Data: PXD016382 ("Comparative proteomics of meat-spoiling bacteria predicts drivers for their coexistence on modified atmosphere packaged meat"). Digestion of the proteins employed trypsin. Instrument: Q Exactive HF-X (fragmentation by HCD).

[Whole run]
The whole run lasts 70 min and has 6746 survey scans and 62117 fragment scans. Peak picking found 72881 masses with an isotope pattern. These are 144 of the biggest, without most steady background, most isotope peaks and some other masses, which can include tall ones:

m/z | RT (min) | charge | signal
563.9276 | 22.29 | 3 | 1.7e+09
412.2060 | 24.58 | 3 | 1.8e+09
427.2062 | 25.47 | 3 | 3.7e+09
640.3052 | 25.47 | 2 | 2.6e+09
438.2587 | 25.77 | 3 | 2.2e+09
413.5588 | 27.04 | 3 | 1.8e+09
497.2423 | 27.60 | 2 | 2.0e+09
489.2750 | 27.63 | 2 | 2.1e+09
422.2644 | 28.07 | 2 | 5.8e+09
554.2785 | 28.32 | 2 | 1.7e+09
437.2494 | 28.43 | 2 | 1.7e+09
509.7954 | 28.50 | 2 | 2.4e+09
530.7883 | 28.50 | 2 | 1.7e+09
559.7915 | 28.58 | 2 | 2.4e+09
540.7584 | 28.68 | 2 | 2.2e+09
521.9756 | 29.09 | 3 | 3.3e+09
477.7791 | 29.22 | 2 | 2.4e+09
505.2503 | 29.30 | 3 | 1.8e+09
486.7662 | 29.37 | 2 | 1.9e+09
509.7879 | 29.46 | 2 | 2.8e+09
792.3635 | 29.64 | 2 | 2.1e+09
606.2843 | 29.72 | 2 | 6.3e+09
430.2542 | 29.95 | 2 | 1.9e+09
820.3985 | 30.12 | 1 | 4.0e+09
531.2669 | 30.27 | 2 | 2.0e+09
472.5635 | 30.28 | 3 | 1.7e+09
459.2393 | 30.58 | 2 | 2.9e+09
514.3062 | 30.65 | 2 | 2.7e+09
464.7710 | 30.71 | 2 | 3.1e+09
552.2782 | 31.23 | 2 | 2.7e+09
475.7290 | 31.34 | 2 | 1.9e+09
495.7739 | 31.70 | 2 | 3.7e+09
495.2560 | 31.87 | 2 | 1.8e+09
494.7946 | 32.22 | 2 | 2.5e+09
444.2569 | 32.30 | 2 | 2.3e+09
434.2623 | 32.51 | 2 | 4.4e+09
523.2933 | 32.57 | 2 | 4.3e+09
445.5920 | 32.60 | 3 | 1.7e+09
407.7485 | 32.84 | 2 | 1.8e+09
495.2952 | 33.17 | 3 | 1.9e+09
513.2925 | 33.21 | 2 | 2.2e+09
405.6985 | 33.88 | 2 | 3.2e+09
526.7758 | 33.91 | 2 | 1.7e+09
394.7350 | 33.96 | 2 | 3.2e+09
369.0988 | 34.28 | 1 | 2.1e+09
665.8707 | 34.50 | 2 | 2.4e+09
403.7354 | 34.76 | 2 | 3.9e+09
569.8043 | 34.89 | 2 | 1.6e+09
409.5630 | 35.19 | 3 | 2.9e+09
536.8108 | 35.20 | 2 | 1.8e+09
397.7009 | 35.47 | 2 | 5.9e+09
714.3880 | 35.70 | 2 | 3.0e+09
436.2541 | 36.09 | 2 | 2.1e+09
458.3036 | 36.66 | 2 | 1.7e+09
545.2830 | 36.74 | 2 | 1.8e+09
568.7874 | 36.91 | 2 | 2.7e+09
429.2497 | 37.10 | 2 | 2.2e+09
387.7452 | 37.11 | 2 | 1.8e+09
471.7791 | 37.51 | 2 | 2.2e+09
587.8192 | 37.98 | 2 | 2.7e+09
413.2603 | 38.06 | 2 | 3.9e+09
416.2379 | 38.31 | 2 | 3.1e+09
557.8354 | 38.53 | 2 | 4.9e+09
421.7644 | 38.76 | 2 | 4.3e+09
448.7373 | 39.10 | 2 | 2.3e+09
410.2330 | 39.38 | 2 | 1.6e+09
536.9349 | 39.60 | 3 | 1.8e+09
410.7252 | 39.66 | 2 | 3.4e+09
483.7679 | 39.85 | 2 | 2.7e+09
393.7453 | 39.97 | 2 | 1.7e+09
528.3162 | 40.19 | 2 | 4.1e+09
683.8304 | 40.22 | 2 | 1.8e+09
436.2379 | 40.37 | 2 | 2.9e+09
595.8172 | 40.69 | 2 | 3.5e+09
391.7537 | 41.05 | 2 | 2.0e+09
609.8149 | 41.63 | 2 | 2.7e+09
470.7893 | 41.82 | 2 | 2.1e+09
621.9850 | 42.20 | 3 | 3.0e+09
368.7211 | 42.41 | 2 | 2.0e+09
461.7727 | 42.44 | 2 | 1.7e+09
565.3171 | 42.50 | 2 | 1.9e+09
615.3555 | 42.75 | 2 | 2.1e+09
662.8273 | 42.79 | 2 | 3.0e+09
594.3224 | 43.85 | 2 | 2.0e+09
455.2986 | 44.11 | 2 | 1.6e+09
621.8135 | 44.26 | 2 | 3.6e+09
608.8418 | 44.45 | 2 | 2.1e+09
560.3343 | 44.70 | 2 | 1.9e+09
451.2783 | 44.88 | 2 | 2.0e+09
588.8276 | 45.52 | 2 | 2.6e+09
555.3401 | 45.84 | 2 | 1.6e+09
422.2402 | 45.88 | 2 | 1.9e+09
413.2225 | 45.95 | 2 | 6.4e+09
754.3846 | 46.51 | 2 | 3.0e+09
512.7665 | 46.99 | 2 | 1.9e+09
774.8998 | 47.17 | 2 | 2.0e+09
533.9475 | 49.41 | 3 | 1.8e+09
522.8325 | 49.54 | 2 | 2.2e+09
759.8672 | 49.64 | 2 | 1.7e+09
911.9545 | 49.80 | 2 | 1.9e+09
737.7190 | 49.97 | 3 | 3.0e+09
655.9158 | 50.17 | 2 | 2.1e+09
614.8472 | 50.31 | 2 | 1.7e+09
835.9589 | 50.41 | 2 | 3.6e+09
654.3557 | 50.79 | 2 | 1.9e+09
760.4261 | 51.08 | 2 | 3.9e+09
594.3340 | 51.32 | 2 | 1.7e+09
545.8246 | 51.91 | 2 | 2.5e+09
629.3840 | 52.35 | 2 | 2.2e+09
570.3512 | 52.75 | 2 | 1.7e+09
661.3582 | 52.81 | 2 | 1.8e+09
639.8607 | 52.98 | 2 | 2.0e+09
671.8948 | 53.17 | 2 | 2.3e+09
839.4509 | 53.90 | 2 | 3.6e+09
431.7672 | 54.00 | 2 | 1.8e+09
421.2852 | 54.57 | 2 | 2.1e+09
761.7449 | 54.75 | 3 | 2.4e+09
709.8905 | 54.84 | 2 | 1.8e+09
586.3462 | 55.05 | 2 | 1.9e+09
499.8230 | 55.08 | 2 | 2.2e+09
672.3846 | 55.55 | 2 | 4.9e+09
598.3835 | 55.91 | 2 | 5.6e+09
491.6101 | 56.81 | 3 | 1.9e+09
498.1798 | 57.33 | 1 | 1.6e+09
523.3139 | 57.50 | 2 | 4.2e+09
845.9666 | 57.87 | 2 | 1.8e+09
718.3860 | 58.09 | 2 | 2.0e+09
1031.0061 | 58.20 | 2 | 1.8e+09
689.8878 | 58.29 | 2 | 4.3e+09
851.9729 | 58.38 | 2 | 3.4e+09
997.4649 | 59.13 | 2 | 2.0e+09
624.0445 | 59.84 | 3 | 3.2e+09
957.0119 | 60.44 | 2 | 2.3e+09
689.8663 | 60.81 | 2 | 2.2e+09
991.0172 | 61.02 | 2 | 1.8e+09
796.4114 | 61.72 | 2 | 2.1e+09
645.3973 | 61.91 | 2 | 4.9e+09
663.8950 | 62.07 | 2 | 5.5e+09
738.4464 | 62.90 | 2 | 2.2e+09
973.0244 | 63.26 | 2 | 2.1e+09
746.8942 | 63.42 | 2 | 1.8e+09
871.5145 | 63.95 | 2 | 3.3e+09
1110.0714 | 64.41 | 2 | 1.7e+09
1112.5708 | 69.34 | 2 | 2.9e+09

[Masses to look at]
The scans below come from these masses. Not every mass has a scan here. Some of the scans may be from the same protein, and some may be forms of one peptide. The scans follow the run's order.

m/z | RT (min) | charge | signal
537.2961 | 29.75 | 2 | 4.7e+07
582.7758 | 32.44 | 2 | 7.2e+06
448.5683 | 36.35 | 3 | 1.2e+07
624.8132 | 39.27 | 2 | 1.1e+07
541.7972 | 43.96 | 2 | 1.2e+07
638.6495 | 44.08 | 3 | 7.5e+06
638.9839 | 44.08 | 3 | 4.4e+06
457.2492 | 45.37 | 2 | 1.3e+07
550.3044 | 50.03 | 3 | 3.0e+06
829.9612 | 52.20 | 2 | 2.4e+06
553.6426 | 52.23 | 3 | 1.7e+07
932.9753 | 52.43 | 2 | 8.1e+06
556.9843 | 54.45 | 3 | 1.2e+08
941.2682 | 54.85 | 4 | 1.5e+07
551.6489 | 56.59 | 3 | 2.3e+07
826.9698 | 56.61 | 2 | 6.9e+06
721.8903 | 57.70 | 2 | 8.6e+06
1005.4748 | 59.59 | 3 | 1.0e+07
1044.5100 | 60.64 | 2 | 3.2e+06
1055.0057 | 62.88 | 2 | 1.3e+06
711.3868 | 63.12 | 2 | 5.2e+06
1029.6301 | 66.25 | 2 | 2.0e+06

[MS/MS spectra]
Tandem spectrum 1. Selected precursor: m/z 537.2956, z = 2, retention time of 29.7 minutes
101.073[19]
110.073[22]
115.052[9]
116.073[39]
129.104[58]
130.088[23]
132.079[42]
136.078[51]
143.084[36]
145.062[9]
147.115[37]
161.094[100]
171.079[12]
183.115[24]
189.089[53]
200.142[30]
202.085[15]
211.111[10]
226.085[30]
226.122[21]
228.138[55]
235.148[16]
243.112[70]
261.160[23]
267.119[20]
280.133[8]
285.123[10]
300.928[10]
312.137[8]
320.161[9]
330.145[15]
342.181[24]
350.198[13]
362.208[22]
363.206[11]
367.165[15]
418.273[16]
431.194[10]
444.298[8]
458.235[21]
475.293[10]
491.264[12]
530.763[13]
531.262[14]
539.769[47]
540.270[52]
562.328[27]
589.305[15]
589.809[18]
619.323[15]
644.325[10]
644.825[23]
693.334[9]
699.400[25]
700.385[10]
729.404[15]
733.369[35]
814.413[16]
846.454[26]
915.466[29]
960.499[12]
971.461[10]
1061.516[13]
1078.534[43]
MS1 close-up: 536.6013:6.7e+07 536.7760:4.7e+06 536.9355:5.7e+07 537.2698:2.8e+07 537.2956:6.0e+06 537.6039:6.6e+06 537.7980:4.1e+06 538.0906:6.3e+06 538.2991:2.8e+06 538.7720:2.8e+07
Assignments: {"363.206": "y3", "491.264": "y4", "619.323": "y5", "733.369": "y6", "846.454": "y7", "960.499": "y8", "228.138": "b2", "211.111": "b2-NH3", "200.142": "a2", "101.073": "Imm-Q"}
Shortlist:
1) LNLNQQTSR (fairly confident, 90%)
From: Amidohydrolase (CKN69_11910, A0A7Z8CWE7)

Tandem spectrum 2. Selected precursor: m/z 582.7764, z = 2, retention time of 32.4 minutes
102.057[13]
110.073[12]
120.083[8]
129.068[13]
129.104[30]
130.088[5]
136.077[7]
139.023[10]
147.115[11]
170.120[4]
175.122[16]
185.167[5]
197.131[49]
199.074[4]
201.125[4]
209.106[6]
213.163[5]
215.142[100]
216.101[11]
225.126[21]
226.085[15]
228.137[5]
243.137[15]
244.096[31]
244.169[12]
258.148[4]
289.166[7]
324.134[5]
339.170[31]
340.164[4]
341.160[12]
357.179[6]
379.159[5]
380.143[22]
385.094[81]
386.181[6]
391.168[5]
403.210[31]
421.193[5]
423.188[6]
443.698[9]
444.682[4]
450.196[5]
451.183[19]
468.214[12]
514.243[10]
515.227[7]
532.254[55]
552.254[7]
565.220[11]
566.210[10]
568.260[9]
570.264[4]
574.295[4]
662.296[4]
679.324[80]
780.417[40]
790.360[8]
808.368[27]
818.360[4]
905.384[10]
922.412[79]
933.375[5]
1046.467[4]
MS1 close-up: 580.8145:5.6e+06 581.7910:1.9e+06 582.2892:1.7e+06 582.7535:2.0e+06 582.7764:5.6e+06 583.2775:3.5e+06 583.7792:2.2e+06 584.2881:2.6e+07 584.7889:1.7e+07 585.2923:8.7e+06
Assignments: {"175.122": "y1", "289.166": "y2", "403.210": "y3", "532.254": "y4", "679.324": "y5", "340.164": "y5²⁺", "808.368": "y6", "922.412": "y7", "243.137": "b2", "357.179": "b3", "386.181": "y3-NH3", "514.243": "y4-H2O", "515.227": "y4-NH3", "662.296": "y5-NH3", "790.360": "y6-H2O", "905.384": "y7-NH3", "225.126": "b2-H2O", "339.170": "b3-H2O", "468.214": "b4-H2O", "102.057": "a1", "215.142": "a2", "216.101": "int(NE-CO)", "226.085": "int(NE-H2O)", "228.137": "int(IN)", "244.096": "int(NE)", "391.168": "int(NEF)", "120.083": "Imm-F"}
Shortlist:
1) EINEFENNR (confident, 99%)
From: SGNH/GDSL hydrolase family protein (CKN69_02015, A0A2R7ZZ17)

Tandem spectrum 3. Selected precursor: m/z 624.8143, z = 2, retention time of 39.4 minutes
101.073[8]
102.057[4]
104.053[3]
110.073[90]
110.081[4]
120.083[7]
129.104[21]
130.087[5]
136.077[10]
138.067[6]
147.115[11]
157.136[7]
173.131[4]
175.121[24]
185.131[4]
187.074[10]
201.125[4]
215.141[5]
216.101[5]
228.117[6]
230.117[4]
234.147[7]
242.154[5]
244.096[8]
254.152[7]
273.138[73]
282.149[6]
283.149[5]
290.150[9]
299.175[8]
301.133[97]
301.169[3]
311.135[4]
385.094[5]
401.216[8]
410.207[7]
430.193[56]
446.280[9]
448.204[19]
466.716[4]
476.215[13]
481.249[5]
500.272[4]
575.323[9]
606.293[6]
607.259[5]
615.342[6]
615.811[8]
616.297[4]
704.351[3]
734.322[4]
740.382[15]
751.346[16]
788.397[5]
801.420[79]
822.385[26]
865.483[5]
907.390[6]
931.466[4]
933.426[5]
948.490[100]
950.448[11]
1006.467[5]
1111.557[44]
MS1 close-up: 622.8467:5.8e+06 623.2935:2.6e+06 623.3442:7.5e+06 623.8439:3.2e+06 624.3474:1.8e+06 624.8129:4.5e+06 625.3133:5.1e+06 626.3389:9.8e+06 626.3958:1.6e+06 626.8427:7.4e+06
Assignments: {"175.121": "y1", "446.280": "y4", "575.323": "y5", "801.420": "y7", "401.216": "y7²⁺", "948.490": "y8", "1111.557": "y9", "301.133": "b2", "448.204": "b3", "931.466": "y8-NH3", "430.193": "b3-H2O", "273.138": "a2", "615.811": "prec-H2O²⁺", "616.297": "prec-NH3²⁺", "157.136": "int(AL-CO)", "173.131": "int(LS-CO)", "185.131": "int(AL)", "201.125": "int(LS)", "102.057": "Imm-E", "110.073": "Imm-H", "120.083": "Imm-F", "136.077": "Imm-Y"}
Shortlist:
1) HYFPEEALSR (confident, 99%)
From: Amidohydrolase (CKN69_11910, A0A7Z8CWE7)

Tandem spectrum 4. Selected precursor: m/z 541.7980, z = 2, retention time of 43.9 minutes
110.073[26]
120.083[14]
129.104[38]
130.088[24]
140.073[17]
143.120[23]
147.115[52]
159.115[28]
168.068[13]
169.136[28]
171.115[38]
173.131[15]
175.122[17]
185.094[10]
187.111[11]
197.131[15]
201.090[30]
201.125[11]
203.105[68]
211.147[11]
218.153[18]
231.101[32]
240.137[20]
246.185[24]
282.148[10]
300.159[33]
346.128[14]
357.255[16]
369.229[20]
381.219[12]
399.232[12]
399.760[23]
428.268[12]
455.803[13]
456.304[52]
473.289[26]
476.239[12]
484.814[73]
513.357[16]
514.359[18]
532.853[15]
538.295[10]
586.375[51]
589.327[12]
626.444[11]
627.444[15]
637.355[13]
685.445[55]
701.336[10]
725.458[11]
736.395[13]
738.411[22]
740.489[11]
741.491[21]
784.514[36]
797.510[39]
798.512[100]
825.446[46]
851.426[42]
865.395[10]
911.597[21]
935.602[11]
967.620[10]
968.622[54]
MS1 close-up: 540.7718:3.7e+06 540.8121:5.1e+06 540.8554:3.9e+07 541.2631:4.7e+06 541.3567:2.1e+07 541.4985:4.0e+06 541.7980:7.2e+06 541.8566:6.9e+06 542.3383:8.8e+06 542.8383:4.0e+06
Assignments: {"147.115": "y1", "538.295": "y4", "637.355": "y5", "738.411": "y6", "825.446": "y7", "129.104": "y1-H2O", "130.088": "y1-NH3", "240.137": "b3-H2O"}
Shortlist:
1) GSLSTVDYLK (fairly confident, 90%)
From: SGNH/GDSL hydrolase family protein (CKN69_02015, A0A2R7ZZ17)
Probably co-isolated: LGLGNIRPLK (2+), giving b2 171.115, y3 357.255, y4 513.357, y5 626.444, y6 740.489, y7 797.510, y9 967.620

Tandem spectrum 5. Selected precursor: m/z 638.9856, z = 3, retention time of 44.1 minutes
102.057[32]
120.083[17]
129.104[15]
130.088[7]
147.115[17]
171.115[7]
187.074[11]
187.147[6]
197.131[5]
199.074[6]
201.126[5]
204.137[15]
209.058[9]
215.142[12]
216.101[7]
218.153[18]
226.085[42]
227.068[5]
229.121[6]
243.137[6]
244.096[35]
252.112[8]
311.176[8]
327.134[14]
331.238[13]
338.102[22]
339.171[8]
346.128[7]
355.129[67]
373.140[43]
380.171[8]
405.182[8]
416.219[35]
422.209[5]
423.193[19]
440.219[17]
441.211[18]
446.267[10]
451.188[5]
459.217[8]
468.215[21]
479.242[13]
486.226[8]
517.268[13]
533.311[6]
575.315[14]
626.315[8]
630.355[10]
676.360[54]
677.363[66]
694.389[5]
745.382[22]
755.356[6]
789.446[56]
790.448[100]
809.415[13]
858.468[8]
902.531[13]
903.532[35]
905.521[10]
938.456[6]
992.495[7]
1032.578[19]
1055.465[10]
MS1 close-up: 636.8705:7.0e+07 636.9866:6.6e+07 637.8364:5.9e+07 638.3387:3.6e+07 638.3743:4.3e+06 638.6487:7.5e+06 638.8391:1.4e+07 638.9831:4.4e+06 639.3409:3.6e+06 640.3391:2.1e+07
Assignments: {"147.115": "y1", "204.137": "y2", "416.219": "y4", "517.268": "y5", "630.355": "y6", "745.382": "y7", "858.468": "y8", "252.112": "b2", "380.171": "b3", "479.242": "b4", "626.315": "b5", "755.356": "b6", "1055.465": "b10", "129.104": "y1-H2O", "130.088": "y1-NH3", "102.057": "Imm-E", "120.083": "Imm-F"}
Shortlist:
1) NHQVFEGGGEIDLTPDGK as its M+2 isotope (confident, 99%)
From: Amidohydrolase (CKN69_11910, A0A7Z8CWE7)

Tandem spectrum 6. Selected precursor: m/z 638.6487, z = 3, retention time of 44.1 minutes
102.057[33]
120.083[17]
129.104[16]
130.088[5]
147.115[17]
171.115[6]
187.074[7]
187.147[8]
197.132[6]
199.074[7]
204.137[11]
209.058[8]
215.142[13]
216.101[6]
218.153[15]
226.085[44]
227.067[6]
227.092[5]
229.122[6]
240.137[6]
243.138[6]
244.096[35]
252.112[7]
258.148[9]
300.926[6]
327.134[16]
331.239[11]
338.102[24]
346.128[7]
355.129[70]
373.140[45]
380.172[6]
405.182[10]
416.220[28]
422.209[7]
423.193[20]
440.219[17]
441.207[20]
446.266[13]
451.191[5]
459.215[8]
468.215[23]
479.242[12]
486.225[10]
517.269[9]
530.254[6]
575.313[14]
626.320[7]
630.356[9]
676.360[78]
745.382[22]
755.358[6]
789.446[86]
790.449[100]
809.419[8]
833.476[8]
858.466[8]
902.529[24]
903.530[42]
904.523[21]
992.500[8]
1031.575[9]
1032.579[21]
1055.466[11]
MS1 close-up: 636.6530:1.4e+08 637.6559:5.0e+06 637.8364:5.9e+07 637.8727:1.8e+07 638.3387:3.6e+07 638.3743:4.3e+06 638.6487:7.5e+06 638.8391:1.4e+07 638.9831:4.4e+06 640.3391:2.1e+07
Assignments: {"147.115": "y1", "204.137": "y2", "416.220": "y4", "517.269": "y5", "630.356": "y6", "745.382": "y7", "858.466": "y8", "252.112": "b2", "380.172": "b3", "479.242": "b4", "755.358": "b6", "1055.466": "b10", "129.104": "y1-H2O", "130.088": "y1-NH3", "102.057": "Imm-E", "120.083": "Imm-F"}
Shortlist:
1) NHQVFEGGGEIDLTPDGK as its M+1 isotope (fairly confident, 90%)
From: Amidohydrolase (CKN69_11910, A0A7Z8CWE7)

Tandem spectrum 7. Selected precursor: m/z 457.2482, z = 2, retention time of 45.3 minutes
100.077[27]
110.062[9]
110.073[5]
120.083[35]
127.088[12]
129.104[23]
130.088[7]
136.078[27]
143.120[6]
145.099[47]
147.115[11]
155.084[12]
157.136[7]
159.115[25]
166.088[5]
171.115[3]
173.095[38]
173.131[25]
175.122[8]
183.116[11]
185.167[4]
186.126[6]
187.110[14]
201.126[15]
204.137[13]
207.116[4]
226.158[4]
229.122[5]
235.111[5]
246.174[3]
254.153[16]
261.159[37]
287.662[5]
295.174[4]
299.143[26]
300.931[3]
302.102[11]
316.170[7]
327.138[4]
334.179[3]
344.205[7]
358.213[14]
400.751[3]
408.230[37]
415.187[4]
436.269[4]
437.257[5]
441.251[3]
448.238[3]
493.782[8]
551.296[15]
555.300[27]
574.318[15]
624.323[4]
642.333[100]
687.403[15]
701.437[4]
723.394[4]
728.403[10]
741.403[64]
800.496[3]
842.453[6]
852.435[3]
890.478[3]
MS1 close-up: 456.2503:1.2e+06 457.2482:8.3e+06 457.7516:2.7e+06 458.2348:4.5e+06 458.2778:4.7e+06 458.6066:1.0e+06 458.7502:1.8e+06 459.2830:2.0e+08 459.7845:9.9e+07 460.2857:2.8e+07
Assignments: {"147.115": "y1", "204.137": "y2", "261.159": "y3", "408.230": "y4", "555.300": "y5", "642.333": "y6", "741.403": "y7", "842.453": "y8", "173.095": "b2", "129.104": "y1-H2O", "130.088": "y1-NH3", "186.126": "y2-H2O", "187.110": "y2-NH3", "624.323": "y6-H2O", "723.394": "y7-H2O", "155.084": "b2-H2O", "254.153": "b3-H2O", "145.099": "a2", "173.131": "int(TV-CO)", "183.116": "int(TV-H2O)", "201.126": "int(TV)", "207.116": "int(SF-CO)", "235.111": "int(SF)", "316.170": "int(VSF-H2O)", "334.179": "int(VSF)", "120.083": "Imm-F"}
Shortlist:
1) ATVSFFGGK (confident, 99%)
From: SGNH/GDSL hydrolase family protein (CKN69_02015, A0A2R7ZZ17)

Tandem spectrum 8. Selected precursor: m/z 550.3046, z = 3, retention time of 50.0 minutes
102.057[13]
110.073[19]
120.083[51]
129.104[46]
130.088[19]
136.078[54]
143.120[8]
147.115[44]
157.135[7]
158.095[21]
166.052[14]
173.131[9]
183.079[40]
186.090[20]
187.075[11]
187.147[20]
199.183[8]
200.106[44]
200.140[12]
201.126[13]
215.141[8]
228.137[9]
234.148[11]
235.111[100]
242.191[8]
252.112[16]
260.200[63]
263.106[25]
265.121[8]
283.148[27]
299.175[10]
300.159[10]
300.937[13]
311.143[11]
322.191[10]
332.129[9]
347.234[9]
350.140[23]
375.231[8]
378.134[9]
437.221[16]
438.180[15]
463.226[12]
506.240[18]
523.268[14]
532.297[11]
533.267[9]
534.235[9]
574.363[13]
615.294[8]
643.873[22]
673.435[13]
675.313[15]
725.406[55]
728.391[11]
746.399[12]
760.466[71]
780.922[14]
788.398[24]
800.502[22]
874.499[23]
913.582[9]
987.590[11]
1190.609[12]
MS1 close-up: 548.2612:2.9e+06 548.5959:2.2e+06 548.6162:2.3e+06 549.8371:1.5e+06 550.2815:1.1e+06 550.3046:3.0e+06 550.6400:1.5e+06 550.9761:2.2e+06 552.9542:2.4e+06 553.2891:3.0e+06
Assignments: {"147.115": "y1", "260.200": "y2", "375.231": "y3", "746.399": "y6", "874.499": "y7", "987.590": "y8", "643.873": "y11²⁺", "725.406": "y12²⁺", "200.106": "b2", "129.104": "y1-H2O", "130.088": "y1-NH3", "242.191": "y2-H2O", "728.391": "y6-H2O", "780.922": "y13-NH3²⁺", "183.079": "b2-NH3", "300.159": "int(GEL)", "332.129": "int(YGE-H2O)", "350.140": "int(YGE)", "463.226": "int(YGEL)", "102.057": "Imm-E", "136.078": "Imm-Y"}
Shortlist:
1) AQYGELIKEEIDLK (confident, 99%)
From: Amidohydrolase (CKN69_11910, A0A7Z8CWE7)

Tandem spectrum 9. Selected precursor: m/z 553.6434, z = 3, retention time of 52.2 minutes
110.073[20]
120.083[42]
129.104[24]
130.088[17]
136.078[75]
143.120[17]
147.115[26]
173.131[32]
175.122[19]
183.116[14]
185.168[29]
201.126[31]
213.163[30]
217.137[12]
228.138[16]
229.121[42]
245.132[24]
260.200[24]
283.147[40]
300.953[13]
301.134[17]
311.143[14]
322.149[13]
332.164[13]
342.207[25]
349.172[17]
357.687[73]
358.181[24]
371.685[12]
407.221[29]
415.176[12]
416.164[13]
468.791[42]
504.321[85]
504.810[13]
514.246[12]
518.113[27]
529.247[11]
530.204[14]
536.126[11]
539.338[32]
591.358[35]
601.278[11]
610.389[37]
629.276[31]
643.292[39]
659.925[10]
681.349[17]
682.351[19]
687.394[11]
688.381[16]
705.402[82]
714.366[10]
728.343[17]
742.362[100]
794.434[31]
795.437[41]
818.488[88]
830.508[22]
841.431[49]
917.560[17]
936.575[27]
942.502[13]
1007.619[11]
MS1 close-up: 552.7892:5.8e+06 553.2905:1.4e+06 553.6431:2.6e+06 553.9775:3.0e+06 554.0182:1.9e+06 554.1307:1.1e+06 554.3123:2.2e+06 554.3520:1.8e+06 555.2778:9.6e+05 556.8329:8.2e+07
Assignments: {"147.115": "y1", "260.200": "y2", "504.321": "y4", "591.358": "y5", "705.402": "y6", "818.488": "y7", "917.560": "y8", "229.121": "b2", "529.247": "b4", "643.292": "b5", "322.149": "b5²⁺", "742.362": "b6", "371.685": "b6²⁺", "841.431": "b7", "129.104": "y1-H2O", "130.088": "y1-NH3", "687.394": "y6-H2O", "688.381": "y6-NH3", "201.126": "a2", "714.366": "a6", "185.168": "int(VI-CO)", "213.163": "int(VI)", "217.137": "int(PF-CO)", "228.138": "int(IN)", "245.132": "int(PF)", "301.134": "int(YH)", "332.164": "int(SPF)", "415.176": "int(YHN)", "416.164": "int(DYH)", "514.246": "int(YHNV)", "530.204": "int(DYHN)", "110.073": "Imm-H", "120.083": "Imm-F", "136.078": "Imm-Y"}
Shortlist:
1) IDYHNVVINSPFIK (confident, 99%)
From: Amidohydrolase (CKN69_11910, A0A7Z8CWE7)

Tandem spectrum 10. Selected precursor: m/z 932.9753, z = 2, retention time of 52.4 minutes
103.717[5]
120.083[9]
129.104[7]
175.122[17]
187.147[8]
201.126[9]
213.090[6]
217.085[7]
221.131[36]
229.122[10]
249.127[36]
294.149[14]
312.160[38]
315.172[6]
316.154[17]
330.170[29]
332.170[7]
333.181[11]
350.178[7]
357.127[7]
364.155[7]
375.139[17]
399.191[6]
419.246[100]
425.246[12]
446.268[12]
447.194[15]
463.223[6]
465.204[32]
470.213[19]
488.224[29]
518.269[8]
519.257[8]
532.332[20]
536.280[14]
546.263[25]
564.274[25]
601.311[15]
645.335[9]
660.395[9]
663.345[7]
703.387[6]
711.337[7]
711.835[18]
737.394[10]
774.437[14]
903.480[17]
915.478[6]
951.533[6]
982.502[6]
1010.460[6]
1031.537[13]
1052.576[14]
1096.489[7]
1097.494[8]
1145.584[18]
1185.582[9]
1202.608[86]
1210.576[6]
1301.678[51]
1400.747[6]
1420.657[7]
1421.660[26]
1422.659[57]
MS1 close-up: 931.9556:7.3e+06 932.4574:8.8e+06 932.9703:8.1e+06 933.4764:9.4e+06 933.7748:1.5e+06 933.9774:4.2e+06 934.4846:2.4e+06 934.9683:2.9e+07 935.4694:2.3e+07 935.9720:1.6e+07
Assignments: {"175.122": "y1", "419.246": "y3", "532.332": "y4", "660.395": "y5", "774.437": "y6", "903.480": "y7", "1031.537": "y8", "1145.584": "y9", "1202.608": "y10", "1301.678": "y11", "1400.747": "y12", "249.127": "b2", "350.178": "b3", "465.204": "b4", "564.274": "b5", "663.345": "b6", "1185.582": "y10-NH3", "447.194": "b4-H2O", "546.263": "b5-H2O", "645.335": "b6-H2O", "221.131": "a2", "536.280": "a5", "217.085": "int(TD)", "316.154": "int(TDV)", "364.155": "int(FTD)", "463.223": "int(FTDV)", "120.083": "Imm-F"}
Shortlist:
1) TFTDVVGNQENQLPFR (confident, 99%)
From: Amidohydrolase (CKN69_11910, A0A7Z8CWE7)

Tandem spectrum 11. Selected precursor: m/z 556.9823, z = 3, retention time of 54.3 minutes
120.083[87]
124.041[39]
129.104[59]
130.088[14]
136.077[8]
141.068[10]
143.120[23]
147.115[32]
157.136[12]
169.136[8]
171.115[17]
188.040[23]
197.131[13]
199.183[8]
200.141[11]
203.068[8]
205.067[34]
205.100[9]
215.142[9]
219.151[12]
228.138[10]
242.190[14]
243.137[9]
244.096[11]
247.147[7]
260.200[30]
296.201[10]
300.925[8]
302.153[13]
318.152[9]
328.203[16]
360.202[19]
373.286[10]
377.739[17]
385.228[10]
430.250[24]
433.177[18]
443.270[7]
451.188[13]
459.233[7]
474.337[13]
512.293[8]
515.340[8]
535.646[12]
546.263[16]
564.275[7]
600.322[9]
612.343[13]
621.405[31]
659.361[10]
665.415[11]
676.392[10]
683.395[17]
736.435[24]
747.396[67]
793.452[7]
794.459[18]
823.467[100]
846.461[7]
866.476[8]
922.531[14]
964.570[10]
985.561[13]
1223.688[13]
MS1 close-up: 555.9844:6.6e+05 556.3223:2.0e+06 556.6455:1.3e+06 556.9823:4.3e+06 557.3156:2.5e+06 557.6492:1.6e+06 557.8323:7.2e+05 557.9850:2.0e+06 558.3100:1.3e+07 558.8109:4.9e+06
Assignments: {"147.115": "y1", "260.200": "y2", "373.286": "y3", "474.337": "y4", "621.405": "y5", "736.435": "y6", "823.467": "y7", "922.531": "y8", "1223.688": "y11", "612.343": "y11²⁺", "676.392": "y12²⁺", "205.067": "b2", "318.152": "b3", "600.322": "b6", "747.396": "b7", "846.461": "b8", "129.104": "y1-H2O", "130.088": "y1-NH3", "242.190": "y2-H2O", "360.202": "y6-NH3²⁺", "141.068": "b2-CH4SO", "683.395": "b7-CH4SO", "535.646": "prec-CH4SO³⁺", "197.131": "int(TI-H2O)", "203.068": "int(SD)", "205.100": "int(GF)", "215.142": "int(TI)", "219.151": "int(FV-CO)", "247.147": "int(FV)", "302.153": "int(PGF)", "430.250": "int(KPGF)", "451.188": "int(SDFT)", "120.083": "Imm-F"}
Shortlist:
1) GM[Oxidation]IKPGFVSDFTILK (confident, 99%)
From: Amidohydrolase (CKN69_11910, A0A7Z8CWE7)

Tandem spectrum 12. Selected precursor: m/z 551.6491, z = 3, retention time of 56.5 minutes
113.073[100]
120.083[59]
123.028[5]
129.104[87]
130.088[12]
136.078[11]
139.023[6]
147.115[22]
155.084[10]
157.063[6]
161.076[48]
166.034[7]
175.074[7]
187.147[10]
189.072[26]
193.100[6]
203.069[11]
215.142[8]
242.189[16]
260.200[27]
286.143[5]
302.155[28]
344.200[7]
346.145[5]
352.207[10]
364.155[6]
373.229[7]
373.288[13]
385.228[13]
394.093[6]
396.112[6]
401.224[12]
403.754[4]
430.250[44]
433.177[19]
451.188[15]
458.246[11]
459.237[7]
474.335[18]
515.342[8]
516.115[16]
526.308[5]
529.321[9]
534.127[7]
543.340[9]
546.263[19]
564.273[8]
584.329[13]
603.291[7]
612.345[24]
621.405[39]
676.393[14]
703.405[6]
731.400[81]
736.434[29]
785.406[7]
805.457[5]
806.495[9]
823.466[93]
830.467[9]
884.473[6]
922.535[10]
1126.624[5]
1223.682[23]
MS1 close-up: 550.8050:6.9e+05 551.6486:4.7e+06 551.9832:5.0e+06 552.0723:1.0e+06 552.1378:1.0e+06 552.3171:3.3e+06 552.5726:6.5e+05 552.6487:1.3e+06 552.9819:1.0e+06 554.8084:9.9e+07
Compared with scan 11, this peptide measures about 16.00 Da lighter. Shared peaks include scan 11's y4, y5, y6, y7, y8, y11, y11²⁺ and y12²⁺. Shifted by that mass: that scan's b2 to 189.072, b3 to 302.155, b6 to 584.329, b7 to 731.400, b8 to 830.467.
Assignments: {"147.115": "y1", "260.200": "y2", "373.288": "y3", "187.147": "y3²⁺", "474.335": "y4", "621.405": "y5", "736.434": "y6", "823.466": "y7", "922.535": "y8", "1126.624": "y10", "1223.682": "y11", "612.345": "y11²⁺", "676.393": "y12²⁺", "189.072": "b2", "302.155": "b3", "430.250": "b4", "584.329": "b6", "731.400": "b7", "830.467": "b8", "129.104": "y1-H2O", "130.088": "y1-NH3", "242.189": "y2-H2O", "805.457": "y7-H2O", "161.076": "a2", "703.405": "a7", "155.084": "int(PG)", "175.074": "int(SD-CO)", "203.069": "int(SD)", "215.142": "int(TI)", "346.145": "int(DFT-H2O)", "364.155": "int(DFT)", "373.229": "int(MIK)", "401.224": "int(PGFV)", "451.188": "int(SDFT)", "120.083": "Imm-F"}
Shortlist:
1) GMIKPGFVSDFTILK (confident, 99%)
From: Amidohydrolase (CKN69_11910, A0A7Z8CWE7)

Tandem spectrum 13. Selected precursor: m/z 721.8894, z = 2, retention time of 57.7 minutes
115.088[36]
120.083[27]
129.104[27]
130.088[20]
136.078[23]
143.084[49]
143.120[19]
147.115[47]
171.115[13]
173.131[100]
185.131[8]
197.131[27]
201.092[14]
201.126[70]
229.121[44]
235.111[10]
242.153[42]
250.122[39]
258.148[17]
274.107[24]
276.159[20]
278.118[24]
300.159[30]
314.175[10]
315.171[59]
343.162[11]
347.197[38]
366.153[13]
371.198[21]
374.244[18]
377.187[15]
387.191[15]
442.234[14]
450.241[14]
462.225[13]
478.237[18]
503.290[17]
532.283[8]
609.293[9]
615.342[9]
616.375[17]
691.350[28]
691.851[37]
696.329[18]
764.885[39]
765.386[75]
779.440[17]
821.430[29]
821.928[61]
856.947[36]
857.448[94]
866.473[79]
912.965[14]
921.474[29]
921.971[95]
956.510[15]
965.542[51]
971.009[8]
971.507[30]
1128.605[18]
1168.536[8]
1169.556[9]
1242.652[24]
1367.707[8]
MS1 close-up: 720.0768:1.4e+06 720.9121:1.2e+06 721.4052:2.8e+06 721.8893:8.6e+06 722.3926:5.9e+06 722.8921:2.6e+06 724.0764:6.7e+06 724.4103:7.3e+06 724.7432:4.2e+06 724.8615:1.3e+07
Assignments: {"147.115": "y1", "374.244": "y3", "503.290": "y4", "616.375": "y5", "779.440": "y6", "866.473": "y7", "965.542": "y8", "1128.605": "y9", "1242.652": "y10", "201.126": "b2", "315.171": "b3", "478.237": "b4", "129.104": "y1-H2O", "130.088": "y1-NH3", "173.131": "a2", "450.241": "a4", "377.187": "int(NYV)", "136.078": "Imm-Y"}
Shortlist:
1) SINYVSYLENLK (confident, 99%)
From: SGNH/GDSL hydrolase family protein (CKN69_02015, A0A2R7ZZ17)

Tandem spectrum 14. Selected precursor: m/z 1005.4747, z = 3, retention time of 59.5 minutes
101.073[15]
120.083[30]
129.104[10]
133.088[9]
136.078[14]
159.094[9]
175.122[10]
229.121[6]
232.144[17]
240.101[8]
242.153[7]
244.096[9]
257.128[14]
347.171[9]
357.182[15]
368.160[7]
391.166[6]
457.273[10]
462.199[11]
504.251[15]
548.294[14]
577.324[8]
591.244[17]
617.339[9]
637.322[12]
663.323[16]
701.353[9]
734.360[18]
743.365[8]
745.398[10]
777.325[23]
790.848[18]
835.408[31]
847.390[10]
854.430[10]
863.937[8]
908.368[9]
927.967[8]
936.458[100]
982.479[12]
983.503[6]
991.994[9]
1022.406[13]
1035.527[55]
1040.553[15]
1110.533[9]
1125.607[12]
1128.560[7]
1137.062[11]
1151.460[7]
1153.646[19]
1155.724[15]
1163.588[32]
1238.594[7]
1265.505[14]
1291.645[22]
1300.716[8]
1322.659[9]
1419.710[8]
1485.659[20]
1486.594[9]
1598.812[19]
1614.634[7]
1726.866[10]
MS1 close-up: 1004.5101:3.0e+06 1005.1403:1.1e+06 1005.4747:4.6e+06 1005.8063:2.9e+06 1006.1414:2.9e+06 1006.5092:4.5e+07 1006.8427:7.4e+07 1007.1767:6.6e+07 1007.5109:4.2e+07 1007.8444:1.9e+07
Assignments: {"175.122": "y1", "232.144": "y2", "347.171": "y3", "462.199": "y4", "591.244": "y5", "777.325": "y6", "908.368": "y7", "1022.406": "y8", "1151.460": "y9", "1265.505": "y10", "1614.634": "y13", "1040.553": "b9", "1153.646": "b10", "577.324": "b10²⁺", "1300.716": "b11", "1110.533": "b19-NH3²⁺", "120.083": "Imm-F", "136.078": "Imm-Y", "159.094": "Imm-W"}
Shortlist:
1) VATLKPDEWLFVEGYNENMWEDDGR as its M+1 isotope (confident, 99%)
From: Amidohydrolase (CKN69_11910, A0A7Z8CWE7)

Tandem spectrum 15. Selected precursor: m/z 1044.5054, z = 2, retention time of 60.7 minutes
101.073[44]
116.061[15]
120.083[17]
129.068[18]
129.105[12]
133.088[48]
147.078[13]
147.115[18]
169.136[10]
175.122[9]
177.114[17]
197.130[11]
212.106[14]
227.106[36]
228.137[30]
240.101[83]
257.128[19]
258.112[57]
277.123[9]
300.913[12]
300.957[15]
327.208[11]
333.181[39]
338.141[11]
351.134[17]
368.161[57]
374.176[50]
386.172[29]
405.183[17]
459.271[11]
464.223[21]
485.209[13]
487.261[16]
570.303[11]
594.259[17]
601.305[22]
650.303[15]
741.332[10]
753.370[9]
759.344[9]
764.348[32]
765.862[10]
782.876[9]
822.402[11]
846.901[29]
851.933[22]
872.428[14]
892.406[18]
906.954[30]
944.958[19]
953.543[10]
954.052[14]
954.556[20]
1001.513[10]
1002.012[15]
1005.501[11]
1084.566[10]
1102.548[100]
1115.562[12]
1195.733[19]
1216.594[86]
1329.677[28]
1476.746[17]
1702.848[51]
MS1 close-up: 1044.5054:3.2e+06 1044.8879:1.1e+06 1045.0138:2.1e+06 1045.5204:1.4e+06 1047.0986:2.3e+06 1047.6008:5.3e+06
Assignments: {"147.115": "y1", "333.181": "y3", "464.223": "y4", "650.303": "y5", "764.348": "y6", "892.406": "y7", "1005.501": "y8", "1102.548": "y9", "1216.594": "y10", "1329.677": "y11", "1476.746": "y12", "1702.848": "y14", "851.933": "y14²⁺", "258.112": "b2", "386.172": "b3", "759.344": "b6", "872.428": "b7", "129.105": "y1-H2O", "906.954": "y15-H2O²⁺", "240.101": "b2-H2O", "368.161": "b3-H2O", "594.259": "b5-H2O", "741.332": "b6-H2O", "212.106": "int(NP)", "227.106": "int(PE)", "228.137": "int(IN)", "257.128": "int(QQ)", "277.123": "int(EF)", "374.176": "int(PEF)", "487.261": "int(PEFI)", "601.305": "int(PEFIN)", "101.073": "Imm-Q", "120.083": "Imm-F"}
Shortlist:
1) EQQPEFINPLQNWMGEK (fairly confident, 90%)
From: SGNH/GDSL hydrolase family protein (CKN69_02015, A0A2R7ZZ17)

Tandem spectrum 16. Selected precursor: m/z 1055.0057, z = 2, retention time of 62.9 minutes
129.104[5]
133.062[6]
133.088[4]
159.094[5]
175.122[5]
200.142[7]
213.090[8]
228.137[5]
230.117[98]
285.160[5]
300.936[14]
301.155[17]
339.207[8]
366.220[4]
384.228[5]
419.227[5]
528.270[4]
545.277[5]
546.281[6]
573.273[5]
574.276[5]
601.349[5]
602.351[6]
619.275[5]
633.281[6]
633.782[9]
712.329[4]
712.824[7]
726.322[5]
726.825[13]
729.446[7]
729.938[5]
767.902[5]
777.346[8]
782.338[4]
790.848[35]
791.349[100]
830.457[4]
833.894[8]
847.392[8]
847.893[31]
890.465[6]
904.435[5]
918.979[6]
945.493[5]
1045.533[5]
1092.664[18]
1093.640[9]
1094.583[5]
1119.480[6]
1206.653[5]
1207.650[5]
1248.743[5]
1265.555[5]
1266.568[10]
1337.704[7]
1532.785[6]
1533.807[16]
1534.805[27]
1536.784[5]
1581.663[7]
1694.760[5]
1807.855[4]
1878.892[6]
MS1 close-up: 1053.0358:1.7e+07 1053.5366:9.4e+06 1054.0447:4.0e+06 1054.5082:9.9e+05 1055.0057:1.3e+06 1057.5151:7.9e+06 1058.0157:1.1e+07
Assignments: nothing assigned
Shortlist: no peptide assigned

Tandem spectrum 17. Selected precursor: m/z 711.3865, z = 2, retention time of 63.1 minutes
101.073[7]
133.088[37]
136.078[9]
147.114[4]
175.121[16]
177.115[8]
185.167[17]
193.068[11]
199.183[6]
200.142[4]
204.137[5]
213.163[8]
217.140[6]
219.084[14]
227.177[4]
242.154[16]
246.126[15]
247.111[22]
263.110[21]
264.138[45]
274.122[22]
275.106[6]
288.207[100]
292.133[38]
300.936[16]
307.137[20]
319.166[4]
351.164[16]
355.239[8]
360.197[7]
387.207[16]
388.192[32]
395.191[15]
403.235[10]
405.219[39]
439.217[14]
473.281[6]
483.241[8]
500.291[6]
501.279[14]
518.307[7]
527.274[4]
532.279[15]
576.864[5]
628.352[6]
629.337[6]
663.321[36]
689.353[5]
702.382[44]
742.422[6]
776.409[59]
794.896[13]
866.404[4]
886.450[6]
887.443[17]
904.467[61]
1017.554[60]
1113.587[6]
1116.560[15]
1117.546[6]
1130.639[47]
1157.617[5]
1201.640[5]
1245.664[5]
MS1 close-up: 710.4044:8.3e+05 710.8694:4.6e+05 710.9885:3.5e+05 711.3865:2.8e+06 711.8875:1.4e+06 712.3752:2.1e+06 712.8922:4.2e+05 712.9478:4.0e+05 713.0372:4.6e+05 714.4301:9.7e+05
Assignments: {"175.121": "y1", "288.207": "y2", "403.235": "y3", "532.279": "y4", "663.321": "y5", "776.409": "y6", "904.467": "y7", "1017.554": "y8", "1130.639": "y9", "292.133": "b2", "405.219": "b3", "518.307": "b4", "886.450": "y7-H2O", "887.443": "y7-NH3", "274.122": "b2-H2O", "275.106": "b2-NH3", "387.207": "b3-H2O", "388.192": "b3-NH3", "500.291": "b4-H2O", "501.279": "b4-NH3", "628.352": "b5-H2O", "629.337": "b5-NH3", "742.422": "b6-NH3", "1116.560": "b9-H2O", "1117.546": "b9-NH3", "101.073": "a1", "264.138": "a2", "702.382": "prec-H2O²⁺", "199.183": "int(LL-CO)", "227.177": "int(LL)", "242.154": "int(LQ)", "355.239": "int(LLQ)", "136.078": "Imm-Y"}
Shortlist:
1) QYLLQLMEDIR (confident, 99%)
From: SGNH/GDSL hydrolase family protein (CKN69_02015, A0A2R7ZZ17)

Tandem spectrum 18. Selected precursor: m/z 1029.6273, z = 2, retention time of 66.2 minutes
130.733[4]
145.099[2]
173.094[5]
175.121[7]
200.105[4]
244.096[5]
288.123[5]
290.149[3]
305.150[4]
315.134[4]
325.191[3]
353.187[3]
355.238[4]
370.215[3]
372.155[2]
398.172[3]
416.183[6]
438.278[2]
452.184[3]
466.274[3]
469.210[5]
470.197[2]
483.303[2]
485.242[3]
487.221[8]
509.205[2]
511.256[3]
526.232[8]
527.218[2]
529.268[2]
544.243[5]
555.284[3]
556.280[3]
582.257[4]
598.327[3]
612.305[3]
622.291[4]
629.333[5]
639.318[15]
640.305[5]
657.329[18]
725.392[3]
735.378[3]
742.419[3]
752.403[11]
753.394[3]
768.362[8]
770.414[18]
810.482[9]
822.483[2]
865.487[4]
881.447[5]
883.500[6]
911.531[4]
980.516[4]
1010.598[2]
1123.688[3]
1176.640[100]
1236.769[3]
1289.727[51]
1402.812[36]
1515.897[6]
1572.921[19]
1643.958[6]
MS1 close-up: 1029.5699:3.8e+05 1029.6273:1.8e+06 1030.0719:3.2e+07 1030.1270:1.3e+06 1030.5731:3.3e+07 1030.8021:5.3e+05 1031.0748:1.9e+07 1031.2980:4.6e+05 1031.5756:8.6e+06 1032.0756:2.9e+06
Assignments: {"810.482": "y8", "911.531": "y9", "1010.598": "y10", "1123.688": "y11", "1236.769": "y12", "200.105": "b2", "822.483": "b8"}
Shortlist:
1) AQLPEALVILVTPPPSTALK (fairly confident, 90%)
From: SGNH/GDSL hydrolase family protein (CKN69_02015, A0A2R7ZZ17)
Probably co-isolated: TADQAGLIIPVVISVYEDR (2+), giving b2 173.094, y1 175.121, b3 288.123, y2 290.149, b4 416.183, b5 487.221, b6 544.243, y4 582.257, b7 657.329, y6 768.362, b8 770.414, y7 881.447, b9 883.500, y8 980.516, y10 1176.640, y11 1289.727, y12 1402.812, y13 1515.897, y14 1572.921, y15 1643.958

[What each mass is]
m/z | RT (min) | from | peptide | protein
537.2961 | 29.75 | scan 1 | LNLNQQTSR | Amidohydrolase (A0A7Z8CWE7)
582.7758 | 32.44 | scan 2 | EINEFENNR | SGNH/GDSL hydrolase family protein (A0A2R7ZZ17)
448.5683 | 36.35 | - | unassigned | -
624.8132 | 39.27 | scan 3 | HYFPEEALSR | Amidohydrolase (A0A7Z8CWE7)
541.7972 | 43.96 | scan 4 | GSLSTVDYLK | SGNH/GDSL hydrolase family protein (A0A2R7ZZ17)
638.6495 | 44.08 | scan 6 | NHQVFEGGGEIDLTPDGK as its M+1 isotope | Amidohydrolase (A0A7Z8CWE7)
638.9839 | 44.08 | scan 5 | NHQVFEGGGEIDLTPDGK as its M+2 isotope | Amidohydrolase (A0A7Z8CWE7)
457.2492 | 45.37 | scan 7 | ATVSFFGGK | SGNH/GDSL hydrolase family protein (A0A2R7ZZ17)
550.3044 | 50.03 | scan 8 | AQYGELIKEEIDLK | Amidohydrolase (A0A7Z8CWE7)
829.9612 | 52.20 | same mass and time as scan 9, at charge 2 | IDYHNVVINSPFIK | Amidohydrolase (A0A7Z8CWE7)
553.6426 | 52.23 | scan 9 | IDYHNVVINSPFIK | Amidohydrolase (A0A7Z8CWE7)
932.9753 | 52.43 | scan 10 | TFTDVVGNQENQLPFR | Amidohydrolase (A0A7Z8CWE7)
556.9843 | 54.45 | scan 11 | GM[Oxidation]IKPGFVSDFTILK | Amidohydrolase (A0A7Z8CWE7)
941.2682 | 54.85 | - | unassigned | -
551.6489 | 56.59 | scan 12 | GMIKPGFVSDFTILK | Amidohydrolase (A0A7Z8CWE7)
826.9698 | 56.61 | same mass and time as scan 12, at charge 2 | GMIKPGFVSDFTILK | Amidohydrolase (A0A7Z8CWE7)
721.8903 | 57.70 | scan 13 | SINYVSYLENLK | SGNH/GDSL hydrolase family protein (A0A2R7ZZ17)
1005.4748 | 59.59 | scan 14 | VATLKPDEWLFVEGYNENMWEDDGR as its M+1 isotope | Amidohydrolase (A0A7Z8CWE7)
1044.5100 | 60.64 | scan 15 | EQQPEFINPLQNWMGEK | SGNH/GDSL hydrolase family protein (A0A2R7ZZ17)
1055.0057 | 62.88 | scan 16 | unassigned | -
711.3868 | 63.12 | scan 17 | QYLLQLMEDIR | SGNH/GDSL hydrolase family protein (A0A2R7ZZ17)
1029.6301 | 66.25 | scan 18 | AQLPEALVILVTPPPSTALK | SGNH/GDSL hydrolase family protein (A0A2R7ZZ17)

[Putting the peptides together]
- Scans 1, 3, 5, 6, 8, 9, 10, 11, 12 and 14: 8 peptides of Amidohydrolase (CKN69_11910, A0A7Z8CWE7). These scans cover residues 40-53, 78-86, 97-121, 142-155, 161-178, 239-254, 459-468 and 490-504 of its 534 residues.
- Scans 2, 4, 7, 13, 15, 17 and 18: 7 peptides of SGNH/GDSL hydrolase family protein (CKN69_02015, A0A2R7ZZ17). These scans cover residues 56-74, 83-108, 167-197 and 204-215 of its 281 residues.